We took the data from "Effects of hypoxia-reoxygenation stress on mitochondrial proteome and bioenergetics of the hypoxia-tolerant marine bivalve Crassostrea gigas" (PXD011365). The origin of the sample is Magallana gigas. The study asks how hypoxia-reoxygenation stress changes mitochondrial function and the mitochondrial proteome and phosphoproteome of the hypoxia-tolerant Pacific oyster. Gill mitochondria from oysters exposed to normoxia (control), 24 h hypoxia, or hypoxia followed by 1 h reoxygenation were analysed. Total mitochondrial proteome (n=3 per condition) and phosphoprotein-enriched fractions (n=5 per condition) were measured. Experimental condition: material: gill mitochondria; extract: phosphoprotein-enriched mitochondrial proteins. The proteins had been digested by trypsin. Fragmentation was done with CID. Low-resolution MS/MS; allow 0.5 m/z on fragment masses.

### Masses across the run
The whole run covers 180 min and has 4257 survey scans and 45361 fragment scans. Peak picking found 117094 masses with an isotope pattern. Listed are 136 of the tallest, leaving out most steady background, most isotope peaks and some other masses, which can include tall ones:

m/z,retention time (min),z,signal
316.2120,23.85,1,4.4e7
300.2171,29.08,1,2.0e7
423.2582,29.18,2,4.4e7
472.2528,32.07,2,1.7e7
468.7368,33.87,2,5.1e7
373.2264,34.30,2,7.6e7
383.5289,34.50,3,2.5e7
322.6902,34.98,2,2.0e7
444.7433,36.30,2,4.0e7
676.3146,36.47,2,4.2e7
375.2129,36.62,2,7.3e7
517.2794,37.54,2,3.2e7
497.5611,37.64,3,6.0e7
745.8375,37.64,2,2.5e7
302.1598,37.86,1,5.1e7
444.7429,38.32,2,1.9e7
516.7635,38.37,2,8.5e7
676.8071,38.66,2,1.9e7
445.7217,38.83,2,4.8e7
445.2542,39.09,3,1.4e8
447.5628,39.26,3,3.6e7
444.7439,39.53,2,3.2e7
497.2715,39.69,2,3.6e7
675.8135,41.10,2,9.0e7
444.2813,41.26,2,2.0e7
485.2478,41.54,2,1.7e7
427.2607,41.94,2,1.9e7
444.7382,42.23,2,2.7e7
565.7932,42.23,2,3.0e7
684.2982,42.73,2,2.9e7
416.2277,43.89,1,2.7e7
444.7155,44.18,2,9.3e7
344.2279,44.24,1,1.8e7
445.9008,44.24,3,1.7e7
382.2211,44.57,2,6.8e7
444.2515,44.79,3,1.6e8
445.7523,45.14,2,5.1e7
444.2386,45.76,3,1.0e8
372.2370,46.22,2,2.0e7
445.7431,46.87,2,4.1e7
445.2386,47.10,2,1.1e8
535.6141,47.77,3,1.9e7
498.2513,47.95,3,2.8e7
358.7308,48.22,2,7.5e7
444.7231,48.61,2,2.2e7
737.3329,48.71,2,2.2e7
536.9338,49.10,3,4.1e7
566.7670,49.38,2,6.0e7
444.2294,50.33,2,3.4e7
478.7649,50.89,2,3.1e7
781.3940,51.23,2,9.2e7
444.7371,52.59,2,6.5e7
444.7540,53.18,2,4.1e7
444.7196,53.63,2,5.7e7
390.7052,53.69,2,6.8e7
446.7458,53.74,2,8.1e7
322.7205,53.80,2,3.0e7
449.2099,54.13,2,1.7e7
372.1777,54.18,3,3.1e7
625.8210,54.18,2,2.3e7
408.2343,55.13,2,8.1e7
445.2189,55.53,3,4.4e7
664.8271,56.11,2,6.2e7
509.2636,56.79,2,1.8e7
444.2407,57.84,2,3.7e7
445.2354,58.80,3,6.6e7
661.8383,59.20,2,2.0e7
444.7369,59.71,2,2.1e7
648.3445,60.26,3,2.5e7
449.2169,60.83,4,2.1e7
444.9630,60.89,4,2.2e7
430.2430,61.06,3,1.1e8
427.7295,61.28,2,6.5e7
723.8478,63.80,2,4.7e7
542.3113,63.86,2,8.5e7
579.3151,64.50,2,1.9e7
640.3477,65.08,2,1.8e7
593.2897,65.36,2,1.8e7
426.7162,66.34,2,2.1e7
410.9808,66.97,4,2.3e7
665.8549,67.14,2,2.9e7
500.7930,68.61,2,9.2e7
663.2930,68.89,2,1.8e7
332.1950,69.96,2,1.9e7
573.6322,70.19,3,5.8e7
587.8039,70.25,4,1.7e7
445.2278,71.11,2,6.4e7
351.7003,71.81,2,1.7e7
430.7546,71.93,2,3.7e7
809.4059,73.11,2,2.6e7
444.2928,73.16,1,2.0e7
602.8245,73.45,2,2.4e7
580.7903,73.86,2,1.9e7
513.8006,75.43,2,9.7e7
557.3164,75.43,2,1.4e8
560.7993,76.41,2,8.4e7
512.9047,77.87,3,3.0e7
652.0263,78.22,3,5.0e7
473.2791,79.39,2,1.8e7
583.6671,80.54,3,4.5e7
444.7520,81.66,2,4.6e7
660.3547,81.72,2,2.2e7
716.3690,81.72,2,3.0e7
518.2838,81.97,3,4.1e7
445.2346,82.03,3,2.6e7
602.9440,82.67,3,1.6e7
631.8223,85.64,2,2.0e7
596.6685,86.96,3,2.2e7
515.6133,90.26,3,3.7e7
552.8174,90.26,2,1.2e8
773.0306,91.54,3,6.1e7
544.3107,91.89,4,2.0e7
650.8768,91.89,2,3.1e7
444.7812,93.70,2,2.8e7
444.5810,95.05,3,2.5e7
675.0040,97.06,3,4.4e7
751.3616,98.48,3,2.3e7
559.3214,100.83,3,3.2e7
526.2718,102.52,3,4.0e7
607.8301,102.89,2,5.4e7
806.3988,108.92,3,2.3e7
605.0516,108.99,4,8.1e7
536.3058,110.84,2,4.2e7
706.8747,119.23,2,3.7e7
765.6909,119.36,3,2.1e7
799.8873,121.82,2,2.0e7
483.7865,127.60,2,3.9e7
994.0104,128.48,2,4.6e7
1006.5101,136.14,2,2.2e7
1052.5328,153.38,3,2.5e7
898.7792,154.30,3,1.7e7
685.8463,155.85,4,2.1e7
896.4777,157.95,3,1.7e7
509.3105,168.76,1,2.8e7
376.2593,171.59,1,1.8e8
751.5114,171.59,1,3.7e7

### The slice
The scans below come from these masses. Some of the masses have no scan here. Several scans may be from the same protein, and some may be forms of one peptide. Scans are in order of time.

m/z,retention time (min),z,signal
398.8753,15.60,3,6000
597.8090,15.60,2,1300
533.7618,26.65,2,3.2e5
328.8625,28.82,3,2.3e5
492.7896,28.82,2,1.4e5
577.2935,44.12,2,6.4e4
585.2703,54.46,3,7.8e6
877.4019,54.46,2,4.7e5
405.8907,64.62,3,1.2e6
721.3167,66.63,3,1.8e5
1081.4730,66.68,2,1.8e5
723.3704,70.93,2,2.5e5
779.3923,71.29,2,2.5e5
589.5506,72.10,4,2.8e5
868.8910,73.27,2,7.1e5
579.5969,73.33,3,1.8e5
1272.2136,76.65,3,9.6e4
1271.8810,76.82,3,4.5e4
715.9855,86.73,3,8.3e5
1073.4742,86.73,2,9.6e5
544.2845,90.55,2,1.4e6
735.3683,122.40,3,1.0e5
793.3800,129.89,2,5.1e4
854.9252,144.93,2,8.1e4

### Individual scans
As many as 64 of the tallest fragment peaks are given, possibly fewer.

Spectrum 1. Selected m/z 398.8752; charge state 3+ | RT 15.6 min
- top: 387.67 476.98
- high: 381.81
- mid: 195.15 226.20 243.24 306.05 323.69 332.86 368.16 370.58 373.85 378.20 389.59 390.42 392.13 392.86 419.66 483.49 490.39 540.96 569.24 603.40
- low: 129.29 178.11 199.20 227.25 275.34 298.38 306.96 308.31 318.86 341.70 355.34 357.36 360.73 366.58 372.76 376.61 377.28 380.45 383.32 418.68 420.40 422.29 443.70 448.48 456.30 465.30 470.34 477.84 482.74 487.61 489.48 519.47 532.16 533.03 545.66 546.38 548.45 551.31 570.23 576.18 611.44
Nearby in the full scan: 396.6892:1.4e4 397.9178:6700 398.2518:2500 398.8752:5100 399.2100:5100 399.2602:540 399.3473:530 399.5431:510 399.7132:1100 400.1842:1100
Leading candidate: NQGGVYSVDKK [0.99]
Protein: Neural cell adhesion molecule L1 (CGI_10015921, K1PQF1, Magallana gigas)
Peaks accounted for:
m/z 243.24: b(2)
m/z 275.34: y(2)
m/z 390.42: y(3)
m/z 392.86: prec-18^3+
m/z 456.30: b(5)
m/z 476.98: y(9)^2+

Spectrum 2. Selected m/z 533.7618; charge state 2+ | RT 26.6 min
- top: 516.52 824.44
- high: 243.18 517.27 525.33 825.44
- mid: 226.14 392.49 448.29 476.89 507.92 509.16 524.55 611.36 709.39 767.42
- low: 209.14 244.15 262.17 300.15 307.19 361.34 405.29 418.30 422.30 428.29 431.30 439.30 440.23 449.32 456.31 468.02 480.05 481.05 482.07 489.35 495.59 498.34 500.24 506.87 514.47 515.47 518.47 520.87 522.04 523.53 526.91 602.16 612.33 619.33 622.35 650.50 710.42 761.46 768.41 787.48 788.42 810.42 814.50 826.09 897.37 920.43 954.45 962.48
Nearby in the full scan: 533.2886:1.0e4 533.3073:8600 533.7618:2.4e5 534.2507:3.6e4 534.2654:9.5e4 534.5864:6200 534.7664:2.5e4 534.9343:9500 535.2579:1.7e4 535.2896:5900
Compared with scan 1, this peptide measures about 128.09 Da lighter. Recurring here: that scan's b(2) and b(5). Shifted by that mass: scan 1's y(3) to 262.17 (y(2) here).
Leading candidate: NQGGVYSVDK [0.99]
Protein: Neural cell adhesion molecule L1 (CGI_10015921, K1PQF1, Magallana gigas)
Peaks accounted for:
m/z 226.14: b(2)-17
m/z 243.18: b(2)
m/z 262.17: y(2)
m/z 300.15: b(3)
m/z 361.34: y(3)
m/z 428.29: a(5)
m/z 431.30: y(4)-17
m/z 439.30: b(5)-17
m/z 448.29: y(4)
m/z 449.32: y(4) 13C
m/z 456.31: b(5)
m/z 476.89: y(9)^2+
m/z 524.55: prec-18^2+
m/z 611.36: y(5)
m/z 612.33: y(5) 13C
m/z 619.33: b(6)
m/z 767.42: y(7)
m/z 768.41: y(7) 13C
m/z 824.44: y(8)
m/z 825.44: y(8) 13C
m/z 920.43: b(9)

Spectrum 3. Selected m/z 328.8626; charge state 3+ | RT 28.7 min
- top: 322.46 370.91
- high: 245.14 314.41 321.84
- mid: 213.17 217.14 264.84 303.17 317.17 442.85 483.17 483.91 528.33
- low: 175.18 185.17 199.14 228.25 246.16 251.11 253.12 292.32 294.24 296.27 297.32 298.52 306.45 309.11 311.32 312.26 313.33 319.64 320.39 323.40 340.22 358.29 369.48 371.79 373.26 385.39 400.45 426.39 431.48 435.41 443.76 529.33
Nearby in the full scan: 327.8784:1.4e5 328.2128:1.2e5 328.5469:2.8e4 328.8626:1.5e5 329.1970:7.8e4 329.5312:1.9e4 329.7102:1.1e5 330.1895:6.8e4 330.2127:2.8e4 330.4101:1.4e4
Leading candidate: DEIVPVGKK [0.95]
Protein: Neural cell adhesion molecule L1 (CGI_10015921, K1PQF1, Magallana gigas)
Peaks accounted for:
m/z 217.14: a(2)
m/z 245.14: b(2)
m/z 264.84: y(5)^2+
m/z 314.41: y(6)^2+
m/z 370.91: y(7)^2+
m/z 528.33: y(5)
m/z 529.33: y(5) 13C

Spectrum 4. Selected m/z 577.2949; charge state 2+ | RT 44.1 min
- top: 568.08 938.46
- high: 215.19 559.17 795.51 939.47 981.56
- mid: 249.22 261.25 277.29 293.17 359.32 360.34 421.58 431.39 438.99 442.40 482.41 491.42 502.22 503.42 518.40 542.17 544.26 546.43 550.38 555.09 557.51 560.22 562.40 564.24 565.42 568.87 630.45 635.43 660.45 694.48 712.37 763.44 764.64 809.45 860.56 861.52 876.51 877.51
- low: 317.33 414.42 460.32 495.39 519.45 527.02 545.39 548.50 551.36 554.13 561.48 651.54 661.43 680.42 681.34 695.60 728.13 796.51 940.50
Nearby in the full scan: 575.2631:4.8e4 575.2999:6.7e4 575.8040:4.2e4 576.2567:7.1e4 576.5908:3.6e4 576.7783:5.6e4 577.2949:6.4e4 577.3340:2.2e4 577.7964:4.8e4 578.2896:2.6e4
Leading candidate: TAGETGSYLVR [0.98]
Protein: Ras GTPase-activating protein 1 (A0A8W8HXU1, Magallana gigas)
Peaks accounted for:
m/z 359.32: b(4)
m/z 460.32: b(5)
m/z 482.41: y(9)-18^2+
m/z 550.38: y(4)
m/z 551.36: y(4) 13C
m/z 568.08: prec-18^2+
m/z 694.48: y(6)
m/z 695.60: y(6) 13C
m/z 795.51: y(7)
m/z 796.51: y(7) 13C
m/z 981.56: y(9)

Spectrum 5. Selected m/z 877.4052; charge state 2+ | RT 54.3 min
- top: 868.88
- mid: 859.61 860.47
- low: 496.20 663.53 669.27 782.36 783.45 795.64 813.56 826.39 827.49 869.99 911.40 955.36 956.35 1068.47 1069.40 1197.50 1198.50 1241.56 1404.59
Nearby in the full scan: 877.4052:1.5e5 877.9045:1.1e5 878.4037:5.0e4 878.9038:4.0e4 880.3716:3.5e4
Leading candidate: QGNEKEIESNEYWK [0.99]
Protein: Neural cell adhesion molecule L1 (CGI_10015921, K1PQF1, Magallana gigas)
Peaks accounted for:
m/z 496.20: y(3)
m/z 663.53: y(10)^2+
m/z 669.27: b(6)-17
m/z 782.36: b(7)-17
m/z 783.45: b(7)-17 13C
m/z 826.39: y(6)
m/z 827.49: y(6) 13C
m/z 911.40: b(8)-17
m/z 955.36: y(7)
m/z 956.35: y(7) 13C
m/z 1068.47: y(8)
m/z 1069.40: y(8) 13C
m/z 1197.50: y(9)
m/z 1198.50: y(9) 13C
m/z 1404.59: b(12)-17

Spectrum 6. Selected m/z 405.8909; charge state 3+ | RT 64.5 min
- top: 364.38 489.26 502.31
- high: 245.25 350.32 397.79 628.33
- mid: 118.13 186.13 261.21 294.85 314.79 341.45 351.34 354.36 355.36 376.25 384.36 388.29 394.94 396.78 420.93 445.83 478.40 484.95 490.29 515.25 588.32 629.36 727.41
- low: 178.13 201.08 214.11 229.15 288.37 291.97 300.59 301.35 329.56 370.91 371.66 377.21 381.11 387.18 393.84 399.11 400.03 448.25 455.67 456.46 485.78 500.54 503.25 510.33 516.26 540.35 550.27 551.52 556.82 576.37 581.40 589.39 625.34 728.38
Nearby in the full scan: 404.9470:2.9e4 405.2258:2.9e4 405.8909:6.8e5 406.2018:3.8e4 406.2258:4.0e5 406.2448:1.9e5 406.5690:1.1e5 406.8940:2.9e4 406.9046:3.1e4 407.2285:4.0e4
Leading candidate: KN(deam)GVDLVIDGGK [0.90]
Protein: Neural cell adhesion molecule L1 (CGI_10015921, K1PQF1, Magallana gigas)
Peaks accounted for:
m/z 186.13: y(2)-18
m/z 245.25: y(5)^2+
m/z 261.21: y(3)
m/z 294.85: y(6)^2+
m/z 314.79: b(6)^2+
m/z 355.36: b(7)-18^2+
m/z 364.38: b(7)^2+
m/z 376.25: y(4)
m/z 377.21: y(4) 13C
m/z 420.93: b(8)^2+
m/z 478.40: b(9)^2+
m/z 489.26: y(5)
m/z 490.29: y(5) 13C
m/z 515.25: b(5)
m/z 516.26: b(5) 13C
m/z 588.32: y(6)
m/z 589.39: y(6) 13C
m/z 628.33: b(6)
m/z 629.36: b(6) 13C
m/z 727.41: b(7)
m/z 728.38: b(7) 13C

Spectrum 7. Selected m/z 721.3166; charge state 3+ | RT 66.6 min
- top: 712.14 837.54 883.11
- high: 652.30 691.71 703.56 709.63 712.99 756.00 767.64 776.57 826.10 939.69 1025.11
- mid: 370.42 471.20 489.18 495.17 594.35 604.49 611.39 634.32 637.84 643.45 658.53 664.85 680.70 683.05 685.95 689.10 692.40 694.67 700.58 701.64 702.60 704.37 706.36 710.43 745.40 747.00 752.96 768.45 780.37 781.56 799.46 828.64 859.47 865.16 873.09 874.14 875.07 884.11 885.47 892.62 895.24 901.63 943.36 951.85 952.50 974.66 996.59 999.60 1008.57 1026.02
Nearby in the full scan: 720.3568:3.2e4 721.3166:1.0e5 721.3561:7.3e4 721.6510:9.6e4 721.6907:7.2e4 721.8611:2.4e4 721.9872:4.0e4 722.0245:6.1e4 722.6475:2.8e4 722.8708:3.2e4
Leading candidate: GSDTGAYQC(cam)M(ox)SENSEGVLLK [0.99]
Protein: Neural cell adhesion molecule L1 (CGI_10015921, K1PQF1, Magallana gigas)
Peaks accounted for:
m/z 471.20: b(6)-18
m/z 489.18: b(6)
m/z 634.32: b(7)-18
m/z 643.45: b(12)-18^2+
m/z 652.30: b(7) or b(12)^2+
m/z 658.53: y(6)
m/z 691.71: y(12)^2+
m/z 709.63: b(13)^2+
m/z 745.40: y(7)
m/z 752.96: b(14)^2+
m/z 756.00: y(13)^2+
m/z 780.37: b(8)
m/z 781.56: b(8) 13C
m/z 837.54: y(14)^2+
m/z 859.47: y(8)
m/z 873.09: y(15)^2+
m/z 895.24: b(17)^2+
m/z 901.63: y(16)^2+
m/z 951.85: b(18)^2+ or y(17)^2+
m/z 999.60: b(19)-18^2+
m/z 1008.57: b(19)^2+

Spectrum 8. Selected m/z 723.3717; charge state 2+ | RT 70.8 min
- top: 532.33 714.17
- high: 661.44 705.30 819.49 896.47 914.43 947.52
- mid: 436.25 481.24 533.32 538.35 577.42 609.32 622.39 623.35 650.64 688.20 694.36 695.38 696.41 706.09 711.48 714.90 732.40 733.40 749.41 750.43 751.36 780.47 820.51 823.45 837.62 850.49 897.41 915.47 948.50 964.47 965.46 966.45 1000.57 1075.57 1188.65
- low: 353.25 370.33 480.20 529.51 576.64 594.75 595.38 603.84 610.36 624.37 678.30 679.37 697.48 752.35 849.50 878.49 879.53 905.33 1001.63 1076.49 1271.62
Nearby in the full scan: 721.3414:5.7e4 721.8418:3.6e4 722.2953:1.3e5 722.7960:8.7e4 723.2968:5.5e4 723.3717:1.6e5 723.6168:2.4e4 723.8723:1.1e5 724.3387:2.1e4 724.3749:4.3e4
Leading candidate: Q(deam)QIQQSAEPFIR [0.55]; QQ(deam)IQQSAEPFIR [0.25]; QQIQQ(deam)SAEPFIR [0.10]
Localization is not certain.
Protein: Uncharacterized protein (CGI_10006936, K1PUZ1, Magallana gigas)
Peaks accounted for (best match):
m/z 353.25: b(3)-18
m/z 481.24: b(4)-18
m/z 532.33: y(4)
m/z 533.32: y(4) 13C
m/z 538.35: y(9)^2+
m/z 609.32: b(5)-18
m/z 661.44: y(5)
m/z 696.41: b(6)-18
m/z 697.48: b(6)-18 13C
m/z 714.17: prec-18^2+
m/z 732.40: y(6)
m/z 733.40: y(6) 13C
m/z 819.49: y(7)
m/z 820.51: y(7) 13C
m/z 896.47: b(8)-18
m/z 914.43: b(8)
m/z 915.47: b(8) 13C
m/z 947.52: y(8)
m/z 948.50: y(8) 13C
m/z 1075.57: y(9)
m/z 1076.49: y(9) 13C
m/z 1188.65: y(10)
m/z 1271.62: b(11)

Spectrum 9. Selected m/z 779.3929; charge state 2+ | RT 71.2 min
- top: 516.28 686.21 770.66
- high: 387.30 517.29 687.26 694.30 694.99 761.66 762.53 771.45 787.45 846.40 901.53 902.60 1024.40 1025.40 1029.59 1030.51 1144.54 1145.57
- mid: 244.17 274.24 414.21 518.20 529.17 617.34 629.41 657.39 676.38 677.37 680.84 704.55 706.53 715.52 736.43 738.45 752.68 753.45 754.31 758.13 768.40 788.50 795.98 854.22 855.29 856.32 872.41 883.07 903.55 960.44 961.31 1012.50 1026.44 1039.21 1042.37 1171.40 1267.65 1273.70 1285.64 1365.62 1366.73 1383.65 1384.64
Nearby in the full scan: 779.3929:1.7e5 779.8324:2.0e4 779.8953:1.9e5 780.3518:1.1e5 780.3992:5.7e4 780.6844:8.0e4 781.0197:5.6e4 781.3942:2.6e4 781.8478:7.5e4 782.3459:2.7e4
Leading candidate: GLNEDQNTGIEIVR [0.99]
Protein: Heat shock protein 60 (A0A8W8MC43, Magallana gigas)
Peaks accounted for:
m/z 274.24: y(2)
m/z 387.30: y(3)
m/z 414.21: b(4)
m/z 516.28: y(4)
m/z 517.29: y(4) 13C
m/z 529.17: b(5)
m/z 629.41: y(5)
m/z 657.39: b(6)
m/z 686.21: y(6)
m/z 687.26: y(6) 13C
m/z 694.30: y(12)^2+
m/z 753.45: b(7)-18
m/z 770.66: prec-18^2+
m/z 787.45: y(7)
m/z 788.50: y(7) 13C
m/z 855.29: b(8)-17
m/z 856.32: b(8)-17 13C
m/z 872.41: b(8)
m/z 901.53: y(8)
m/z 1012.50: y(9)-17
m/z 1024.40: b(10)-18
m/z 1029.59: y(9)
m/z 1042.37: b(10)
m/z 1144.54: y(10)
m/z 1145.57: y(10) 13C
m/z 1171.40: b(11)
m/z 1267.65: b(12)-17
m/z 1273.70: y(11)
m/z 1365.62: b(13)-18
m/z 1383.65: b(13)
m/z 1384.64: b(13) 13C

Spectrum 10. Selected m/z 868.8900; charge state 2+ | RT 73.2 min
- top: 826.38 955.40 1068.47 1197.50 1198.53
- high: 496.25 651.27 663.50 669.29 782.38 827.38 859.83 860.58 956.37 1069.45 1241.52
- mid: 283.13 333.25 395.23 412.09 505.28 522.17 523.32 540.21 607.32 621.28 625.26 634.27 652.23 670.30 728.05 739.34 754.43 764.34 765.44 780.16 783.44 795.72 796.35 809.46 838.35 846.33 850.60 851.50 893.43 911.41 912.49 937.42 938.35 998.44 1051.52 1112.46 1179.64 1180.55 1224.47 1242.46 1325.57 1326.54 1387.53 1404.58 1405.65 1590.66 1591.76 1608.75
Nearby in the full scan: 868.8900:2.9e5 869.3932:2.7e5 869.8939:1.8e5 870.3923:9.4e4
Relative to scan 5, the neutral mass is about 17.03 Da lighter. Recurring here: that scan's y(3), y(6), y(7), y(8), y(9) and y(10)^2+.
Leading candidate: (pyro)-QGNEKEIESNEYWK [0.99]
Protein: Neural cell adhesion molecule L1 (CGI_10015921, K1PQF1, Magallana gigas)
Peaks accounted for:
m/z 283.13: b(3)
m/z 333.25: y(2)
m/z 395.23: b(4)-17
m/z 412.09: b(4)
m/z 496.25: y(3)
m/z 522.17: b(5)-18
m/z 540.21: b(5)
m/z 607.32: y(4)-18
m/z 621.28: b(11)^2+
m/z 625.26: y(4)
m/z 651.27: b(6)-18
m/z 663.50: y(10)^2+
m/z 669.29: b(6)
m/z 670.30: b(6) 13C
m/z 728.05: y(11)^2+
m/z 739.34: y(5)
m/z 764.34: b(7)-18
m/z 765.44: b(7)-17
m/z 782.38: b(7)
m/z 783.44: b(7) 13C
m/z 826.38: y(6)
m/z 827.38: y(6) 13C
m/z 859.83: prec-18^2+
m/z 893.43: b(8)-18
m/z 911.41: b(8)
m/z 912.49: b(8) 13C
m/z 937.42: y(7)-18
m/z 955.40: y(7)
m/z 956.37: y(7) 13C
m/z 998.44: b(9)
m/z 1051.52: y(8)-17
m/z 1068.47: y(8)
m/z 1069.45: y(8) 13C
m/z 1112.46: b(10)
m/z 1197.50: y(9)
m/z 1198.53: y(9) 13C
m/z 1224.47: b(11)-17
m/z 1241.52: b(11)
m/z 1242.46: b(11) 13C
m/z 1325.57: y(10)
m/z 1387.53: b(12)-17
m/z 1404.58: b(12)
m/z 1405.65: b(12) 13C
m/z 1590.66: b(13)
m/z 1591.76: b(13) 13C
m/z 1608.75: y(13)-17

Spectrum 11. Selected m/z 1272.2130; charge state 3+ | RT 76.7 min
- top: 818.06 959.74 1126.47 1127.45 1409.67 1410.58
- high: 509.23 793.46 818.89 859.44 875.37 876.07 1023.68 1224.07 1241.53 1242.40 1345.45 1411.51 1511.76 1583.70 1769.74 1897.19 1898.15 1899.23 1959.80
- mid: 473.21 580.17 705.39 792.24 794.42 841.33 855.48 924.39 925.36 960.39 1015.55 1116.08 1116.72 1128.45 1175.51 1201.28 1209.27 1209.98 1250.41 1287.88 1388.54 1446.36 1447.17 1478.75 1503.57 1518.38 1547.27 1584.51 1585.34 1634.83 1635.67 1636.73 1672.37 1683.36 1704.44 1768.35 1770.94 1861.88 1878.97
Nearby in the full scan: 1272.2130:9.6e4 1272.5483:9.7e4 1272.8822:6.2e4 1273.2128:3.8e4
Leading candidate: AAPPADQAAMDTQEGEGQ(deam)QPADPQPADPAVEEQGMEH [0.35]; AAPPADQAAMDTQ(deam)EGEGQQPADPQPADPAVEEQGMEH [0.15]; AAPPADQAAMDTQEGEGQQ(deam)PADPQPADPAVEEQGMEH [0.10]; AAPPADQAAMDTQEGEGQQPADPQ(deam)PADPAVEEQGMEH [0.10]
Localization is not certain.
Protein: Proteasome subunit alpha type (A0A8W8J9B0, Magallana gigas), if the peptide is right
Peaks accounted for (best match):
m/z 473.21: y(4)
m/z 705.39: b(8)-17 or y(13)^2+
m/z 793.46: b(9)
m/z 794.42: b(9) 13C
m/z 818.06: y(15)^2+
m/z 841.33: y(7)-18
m/z 859.44: y(7)
m/z 875.37: y(16)^2+
m/z 924.39: b(10)
m/z 925.36: b(10) 13C
m/z 959.74: y(18)^2+
m/z 1023.68: y(19)^2+
m/z 1116.72: y(21)^2+
m/z 1126.47: y(10)
m/z 1127.45: y(10) 13C
m/z 1209.98: y(23)^2+
m/z 1241.53: y(11)
m/z 1242.40: y(11) 13C
m/z 1287.88: b(26)^2+
m/z 1345.45: b(27)^2+
m/z 1388.54: y(26)^2+
m/z 1409.67: y(13)
m/z 1410.58: y(13) 13C
m/z 1446.36: y(27)^2+
m/z 1478.75: b(30)^2+
m/z 1511.76: y(28)^2+
m/z 1547.27: y(29)^2+
m/z 1583.70: b(16)
m/z 1584.51: b(16) 13C
m/z 1634.83: y(15)
m/z 1635.67: y(15) 13C
m/z 1704.44: y(32)^2+
m/z 1769.74: b(18)

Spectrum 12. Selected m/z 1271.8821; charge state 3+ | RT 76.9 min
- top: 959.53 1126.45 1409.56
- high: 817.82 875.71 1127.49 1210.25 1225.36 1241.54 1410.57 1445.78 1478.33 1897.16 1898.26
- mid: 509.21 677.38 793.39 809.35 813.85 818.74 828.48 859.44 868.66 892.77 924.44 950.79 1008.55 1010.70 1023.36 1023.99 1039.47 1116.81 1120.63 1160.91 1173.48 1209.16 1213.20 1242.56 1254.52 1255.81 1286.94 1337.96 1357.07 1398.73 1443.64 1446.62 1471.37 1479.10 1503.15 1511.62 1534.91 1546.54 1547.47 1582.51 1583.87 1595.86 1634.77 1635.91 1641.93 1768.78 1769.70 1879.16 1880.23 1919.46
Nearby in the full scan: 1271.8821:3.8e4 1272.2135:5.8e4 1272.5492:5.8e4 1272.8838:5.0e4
Leading candidate: AAPPADQAAMDTQEGEGQQPADPQPADPAVEEQGMEH [0.90]
Protein: Proteasome subunit alpha type (A0A8W8J9B0, Magallana gigas)
Peaks accounted for:
m/z 793.39: b(9)
m/z 817.82: y(15)^2+
m/z 859.44: y(7)
m/z 875.71: y(16)^2+ or b(18)-18^2+
m/z 924.44: b(10)
m/z 959.53: y(18)^2+
m/z 1023.36: y(19)^2+
m/z 1039.47: b(11)
m/z 1126.45: y(10)
m/z 1127.49: y(10) 13C
m/z 1209.16: y(23)^2+
m/z 1241.54: y(11)
m/z 1242.56: y(11) 13C
m/z 1286.94: b(26)^2+
m/z 1409.56: y(13)
m/z 1410.57: y(13) 13C
m/z 1445.78: y(27)^2+
m/z 1478.33: b(30)^2+
m/z 1511.62: y(28)^2+
m/z 1546.54: y(29)^2+
m/z 1582.51: y(30)^2+
m/z 1634.77: y(15)
m/z 1635.91: y(15) 13C
m/z 1768.78: b(18)
m/z 1769.70: b(18) 13C

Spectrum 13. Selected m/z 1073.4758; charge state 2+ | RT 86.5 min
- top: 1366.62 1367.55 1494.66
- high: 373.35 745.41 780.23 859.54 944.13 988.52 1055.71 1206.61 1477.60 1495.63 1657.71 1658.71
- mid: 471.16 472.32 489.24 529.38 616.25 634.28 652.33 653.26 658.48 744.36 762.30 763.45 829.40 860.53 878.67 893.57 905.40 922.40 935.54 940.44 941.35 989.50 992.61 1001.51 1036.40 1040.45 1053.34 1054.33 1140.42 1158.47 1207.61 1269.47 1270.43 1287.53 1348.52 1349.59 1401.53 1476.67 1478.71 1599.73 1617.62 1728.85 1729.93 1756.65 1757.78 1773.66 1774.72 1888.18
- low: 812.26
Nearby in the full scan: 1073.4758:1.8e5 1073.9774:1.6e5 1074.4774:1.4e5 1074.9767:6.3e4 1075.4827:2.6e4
Against scan 7, the neutral mass is about 15.99 Da lighter. Shared peaks include that scan's b(6), b(8), y(6), y(7) and y(8). Shifted by that mass, divided by the ion's charge: that scan's y(14)^2+ to 829.40, y(16)^2+ to 893.57.
Leading candidate: GSDTGAYQC(cam)MSENSEGVLLK [0.99]
Protein: Neural cell adhesion molecule L1 (CGI_10015921, K1PQF1, Magallana gigas)
Peaks accounted for:
m/z 373.35: y(3)
m/z 471.16: b(6)-18
m/z 472.32: y(4)
m/z 489.24: b(6)
m/z 529.38: y(5)
m/z 634.28: b(7)-18
m/z 652.33: b(7)
m/z 653.26: b(7) 13C
m/z 658.48: y(6)
m/z 745.41: y(7)
m/z 762.30: b(8)-18
m/z 763.45: b(8)-18 13C
m/z 780.23: b(8)
m/z 829.40: y(14)^2+
m/z 859.54: y(8)
m/z 860.53: y(8) 13C
m/z 893.57: y(16)^2+
m/z 922.40: b(9)-18
m/z 940.44: b(9)
m/z 941.35: b(9) 13C
m/z 944.13: y(17)^2+
m/z 988.52: y(9)
m/z 989.50: y(9) 13C
m/z 992.61: y(18)-18^2+
m/z 1001.51: y(18)^2+
m/z 1053.34: b(10)-18
m/z 1140.42: b(11)-18
m/z 1158.47: b(11)
m/z 1206.61: y(11)
m/z 1207.61: y(11) 13C
m/z 1269.47: b(12)-18
m/z 1287.53: b(12)
m/z 1348.52: y(12)-18
m/z 1349.59: y(12)-17
m/z 1366.62: y(12)
m/z 1367.55: y(12) 13C
m/z 1401.53: b(13)
m/z 1476.67: y(13)-18
m/z 1477.60: y(13)-17
m/z 1478.71: y(13)-17 13C
m/z 1494.66: y(13)
m/z 1495.63: y(13) 13C
m/z 1599.73: b(15)-18
m/z 1617.62: b(15)
m/z 1657.71: y(14)
m/z 1658.71: y(14) 13C
m/z 1728.85: y(15)
m/z 1729.93: y(15) 13C
m/z 1756.65: b(17)-17
m/z 1757.78: b(17)-17 13C
m/z 1773.66: b(17)
m/z 1774.72: b(17) 13C

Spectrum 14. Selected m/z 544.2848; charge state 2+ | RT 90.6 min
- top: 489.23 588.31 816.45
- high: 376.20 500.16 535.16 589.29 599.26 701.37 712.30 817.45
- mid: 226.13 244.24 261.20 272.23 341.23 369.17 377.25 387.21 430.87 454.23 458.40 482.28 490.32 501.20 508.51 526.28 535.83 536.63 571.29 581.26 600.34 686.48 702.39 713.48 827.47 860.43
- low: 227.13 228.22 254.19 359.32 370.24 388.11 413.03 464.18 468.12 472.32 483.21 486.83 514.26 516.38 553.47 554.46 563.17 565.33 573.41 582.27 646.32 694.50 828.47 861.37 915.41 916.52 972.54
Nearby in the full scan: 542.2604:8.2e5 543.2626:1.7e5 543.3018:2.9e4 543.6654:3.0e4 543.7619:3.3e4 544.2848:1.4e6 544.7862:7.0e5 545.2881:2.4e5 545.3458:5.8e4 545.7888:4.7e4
Compared with scan 6, the neutral mass is about 128.10 Da lighter. Shared peaks include that scan's y(3), y(4), y(5) and y(6). Moved by the same mass: that scan's b(5) to 387.21 (b(4) here), b(6) to 500.16 (b(5) here), b(7) to 599.26 (b(6) here).
Leading candidate: N(deam)GVDLVIDGGK [0.99]
Protein: Neural cell adhesion molecule L1 (CGI_10015921, K1PQF1, Magallana gigas)
Peaks accounted for:
m/z 244.24: a(3) or y(3)-17
m/z 254.19: b(3)-18
m/z 261.20: y(3)
m/z 272.23: b(3)
m/z 369.17: b(4)-18
m/z 376.20: y(4)
m/z 377.25: y(4) 13C
m/z 387.21: b(4)
m/z 388.11: b(4) 13C
m/z 458.40: y(9)^2+
m/z 482.28: b(5)-18
m/z 486.83: y(10)^2+
m/z 489.23: y(5)
m/z 490.32: y(5) 13C
m/z 500.16: b(5)
m/z 501.20: b(5) 13C
m/z 535.16: prec-18^2+
m/z 581.26: b(6)-18
m/z 588.31: y(6)
m/z 589.29: y(6) 13C
m/z 599.26: b(6)
m/z 600.34: b(6) 13C
m/z 701.37: y(7)
m/z 702.39: y(7) 13C
m/z 712.30: b(7)
m/z 713.48: b(7) 13C
m/z 816.45: y(8)
m/z 817.45: y(8) 13C
m/z 827.47: b(8)
m/z 828.47: b(8) 13C
m/z 915.41: y(9)
m/z 916.52: y(9) 13C
m/z 972.54: y(10)

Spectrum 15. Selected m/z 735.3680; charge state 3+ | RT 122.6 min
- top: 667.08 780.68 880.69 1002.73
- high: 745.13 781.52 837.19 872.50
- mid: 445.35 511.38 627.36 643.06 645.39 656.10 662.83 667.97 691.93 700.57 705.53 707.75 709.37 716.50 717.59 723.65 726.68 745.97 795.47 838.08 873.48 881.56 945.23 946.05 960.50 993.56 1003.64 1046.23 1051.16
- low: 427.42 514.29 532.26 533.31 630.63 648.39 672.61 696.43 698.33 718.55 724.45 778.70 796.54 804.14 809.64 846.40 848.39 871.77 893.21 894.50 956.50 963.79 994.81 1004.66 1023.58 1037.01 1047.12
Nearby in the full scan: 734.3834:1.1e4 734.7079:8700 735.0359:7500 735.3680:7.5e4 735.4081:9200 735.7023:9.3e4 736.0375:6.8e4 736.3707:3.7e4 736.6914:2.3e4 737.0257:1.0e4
Leading candidate: LSDESLARPPDEVFDIIC(cam)K [0.99]
Protein: non-specific serine/threonine protein kinase (CGI_10007105, K1PMC6, Magallana gigas)
Peaks accounted for:
m/z 445.35: b(4)
m/z 514.29: b(5)-18
m/z 532.26: b(5)
m/z 627.36: b(6)-18
m/z 645.39: b(6)
m/z 648.39: y(5)
m/z 656.10: b(12)^2+
m/z 667.08: y(11)^2+
m/z 705.53: b(13)^2+
m/z 716.50: b(7)
m/z 745.13: y(12)^2+
m/z 780.68: y(13)^2+
m/z 795.47: y(6)
m/z 796.54: y(6) 13C
m/z 837.19: y(14)^2+
m/z 872.50: b(8)
m/z 873.48: b(8) 13C
m/z 880.69: y(15)^2+
m/z 893.21: b(16)^2+
m/z 894.50: y(7)
m/z 945.23: y(16)^2+
m/z 1002.73: y(17)^2+
m/z 1023.58: y(8)
m/z 1046.23: y(18)^2+

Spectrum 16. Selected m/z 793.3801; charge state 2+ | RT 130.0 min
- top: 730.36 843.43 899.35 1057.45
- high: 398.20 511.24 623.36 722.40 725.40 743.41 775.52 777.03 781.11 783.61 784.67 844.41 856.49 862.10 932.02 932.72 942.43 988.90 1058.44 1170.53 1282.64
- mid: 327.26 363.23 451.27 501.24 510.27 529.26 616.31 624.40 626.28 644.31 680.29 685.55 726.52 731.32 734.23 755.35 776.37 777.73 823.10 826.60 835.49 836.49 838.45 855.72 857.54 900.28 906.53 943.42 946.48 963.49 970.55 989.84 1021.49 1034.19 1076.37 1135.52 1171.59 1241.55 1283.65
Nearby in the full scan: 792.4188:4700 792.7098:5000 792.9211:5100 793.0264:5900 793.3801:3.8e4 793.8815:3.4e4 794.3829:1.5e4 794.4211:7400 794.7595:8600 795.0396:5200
Leading candidate: C(pam)EFNDALVLFSEK [0.75]
Protein: Heat shock protein 60 (A0A8W8MC43, Magallana gigas), if the peptide is right
Peaks accounted for:
m/z 363.23: y(3)
m/z 451.27: b(3)
m/z 510.27: y(4)
m/z 511.24: y(9)^2+
m/z 623.36: y(5)
m/z 624.40: y(5) 13C
m/z 680.29: b(5)
m/z 722.40: y(6)
m/z 734.23: b(6)-17
m/z 784.67: prec-18^2+
m/z 835.49: y(7)
m/z 836.49: y(7) 13C
m/z 906.53: y(8)
m/z 946.48: b(8)-17
m/z 963.49: b(8)
m/z 1021.49: y(9)
m/z 1076.37: b(9)
m/z 1135.52: y(10)
m/z 1282.64: y(11)
m/z 1283.65: y(11) 13C

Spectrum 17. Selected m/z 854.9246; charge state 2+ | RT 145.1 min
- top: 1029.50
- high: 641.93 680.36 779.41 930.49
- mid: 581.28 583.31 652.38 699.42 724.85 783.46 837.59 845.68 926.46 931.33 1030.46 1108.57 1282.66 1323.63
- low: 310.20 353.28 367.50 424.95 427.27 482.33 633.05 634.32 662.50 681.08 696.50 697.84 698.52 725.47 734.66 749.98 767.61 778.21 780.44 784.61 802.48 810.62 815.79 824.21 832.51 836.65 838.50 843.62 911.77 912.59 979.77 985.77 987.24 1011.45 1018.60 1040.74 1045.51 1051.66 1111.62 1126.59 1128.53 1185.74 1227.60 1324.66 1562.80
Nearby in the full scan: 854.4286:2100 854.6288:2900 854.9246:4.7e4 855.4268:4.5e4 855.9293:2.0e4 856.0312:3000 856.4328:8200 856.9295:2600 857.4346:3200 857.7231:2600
Leading candidate: (pyro)-QVTDPGVVFSLTGDYK [0.99]
Protein: Neural cell adhesion molecule L1 (CGI_10015921, K1PQF1, Magallana gigas)
Peaks accounted for:
m/z 310.20: y(2)
m/z 427.27: b(4)
m/z 482.33: y(4)
m/z 581.28: b(6)
m/z 583.31: y(5)
m/z 641.93: y(12)^2+
m/z 652.38: a(7)
m/z 680.36: b(7)
m/z 696.50: y(6)
m/z 699.42: y(13)^2+
m/z 749.98: y(14)^2+
m/z 779.41: b(8)
m/z 780.44: b(8) 13C
m/z 783.46: y(7)
m/z 784.61: y(7) 13C
m/z 845.68: prec-18^2+
m/z 912.59: y(8)-18
m/z 926.46: b(9)
m/z 930.49: y(8)
m/z 931.33: y(8) 13C
m/z 1011.45: y(9)-18
m/z 1029.50: y(9)
m/z 1030.46: y(9) 13C
m/z 1108.57: b(11)-18
m/z 1111.62: y(10)-17
m/z 1126.59: b(11)
m/z 1128.53: y(10)
m/z 1185.74: y(11)
m/z 1227.60: b(12)
m/z 1282.66: y(12)
m/z 1562.80: b(15)

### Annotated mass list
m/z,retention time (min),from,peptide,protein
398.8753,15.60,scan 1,NQGGVYSVDKK,Neural cell adhesion molecule L1 (K1PQF1)
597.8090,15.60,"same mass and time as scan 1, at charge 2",NQGGVYSVDKK,Neural cell adhesion molecule L1 (K1PQF1)
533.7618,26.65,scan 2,NQGGVYSVDK,Neural cell adhesion molecule L1 (K1PQF1)
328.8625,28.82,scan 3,DEIVPVGKK,Neural cell adhesion molecule L1 (K1PQF1)
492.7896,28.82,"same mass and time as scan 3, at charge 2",DEIVPVGKK,Neural cell adhesion molecule L1 (K1PQF1)
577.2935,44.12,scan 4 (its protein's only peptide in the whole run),TAGETGSYLVR,Ras GTPase-activating protein 1 (A0A8W8HXU1) (rests on one peptide)
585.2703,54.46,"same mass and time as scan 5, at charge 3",QGNEKEIESNEYWK,Neural cell adhesion molecule L1 (K1PQF1)
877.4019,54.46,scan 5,QGNEKEIESNEYWK,Neural cell adhesion molecule L1 (K1PQF1)
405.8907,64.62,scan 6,KN(deam)GVDLVIDGGK,Neural cell adhesion molecule L1 (K1PQF1)
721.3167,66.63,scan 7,GSDTGAYQC(cam)M(ox)SENSEGVLLK,Neural cell adhesion molecule L1 (K1PQF1)
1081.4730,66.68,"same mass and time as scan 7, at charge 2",GSDTGAYQC(cam)M(ox)SENSEGVLLK,Neural cell adhesion molecule L1 (K1PQF1)
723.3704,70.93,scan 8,Q(deam)QIQQSAEPFIR (site uncertain),Uncharacterized protein (K1PUZ1)
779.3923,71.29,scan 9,GLNEDQNTGIEIVR,Heat shock protein 60 (A0A8W8MC43)
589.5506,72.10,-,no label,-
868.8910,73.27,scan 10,(pyro)-QGNEKEIESNEYWK,Neural cell adhesion molecule L1 (K1PQF1)
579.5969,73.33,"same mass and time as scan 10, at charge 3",(pyro)-QGNEKEIESNEYWK,Neural cell adhesion molecule L1 (K1PQF1)
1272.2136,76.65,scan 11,AAPPADQAAMDTQEGEGQ(deam)QPADPQPADPAVEEQGMEH (only a guess),"Proteasome subunit alpha type (A0A8W8J9B0), if the peptide is right"
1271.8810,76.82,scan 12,AAPPADQAAMDTQEGEGQQPADPQPADPAVEEQGMEH,Proteasome subunit alpha type (A0A8W8J9B0)
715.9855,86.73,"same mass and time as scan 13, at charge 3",GSDTGAYQC(cam)MSENSEGVLLK,Neural cell adhesion molecule L1 (K1PQF1)
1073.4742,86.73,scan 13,GSDTGAYQC(cam)MSENSEGVLLK,Neural cell adhesion molecule L1 (K1PQF1)
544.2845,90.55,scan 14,N(deam)GVDLVIDGGK,Neural cell adhesion molecule L1 (K1PQF1)
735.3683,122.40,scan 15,LSDESLARPPDEVFDIIC(cam)K,non-specific serine/threonine protein kinase (K1PMC6)
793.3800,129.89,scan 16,C(pam)EFNDALVLFSEK (uncertain),"Heat shock protein 60 (A0A8W8MC43), if the peptide is right"
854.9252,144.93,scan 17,(pyro)-QVTDPGVVFSLTGDYK,Neural cell adhesion molecule L1 (K1PQF1)

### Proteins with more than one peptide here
- Scans 1, 2, 3, 5, 6, 7, 10, 13, 14 and 17: 8 peptides of Neural cell adhesion molecule L1 (CGI_10015921, K1PQF1, Magallana gigas). These scans cover residues 334-342, 365-376, 394-413, 465-478, 493-508 and 571-581 of its 668 residues.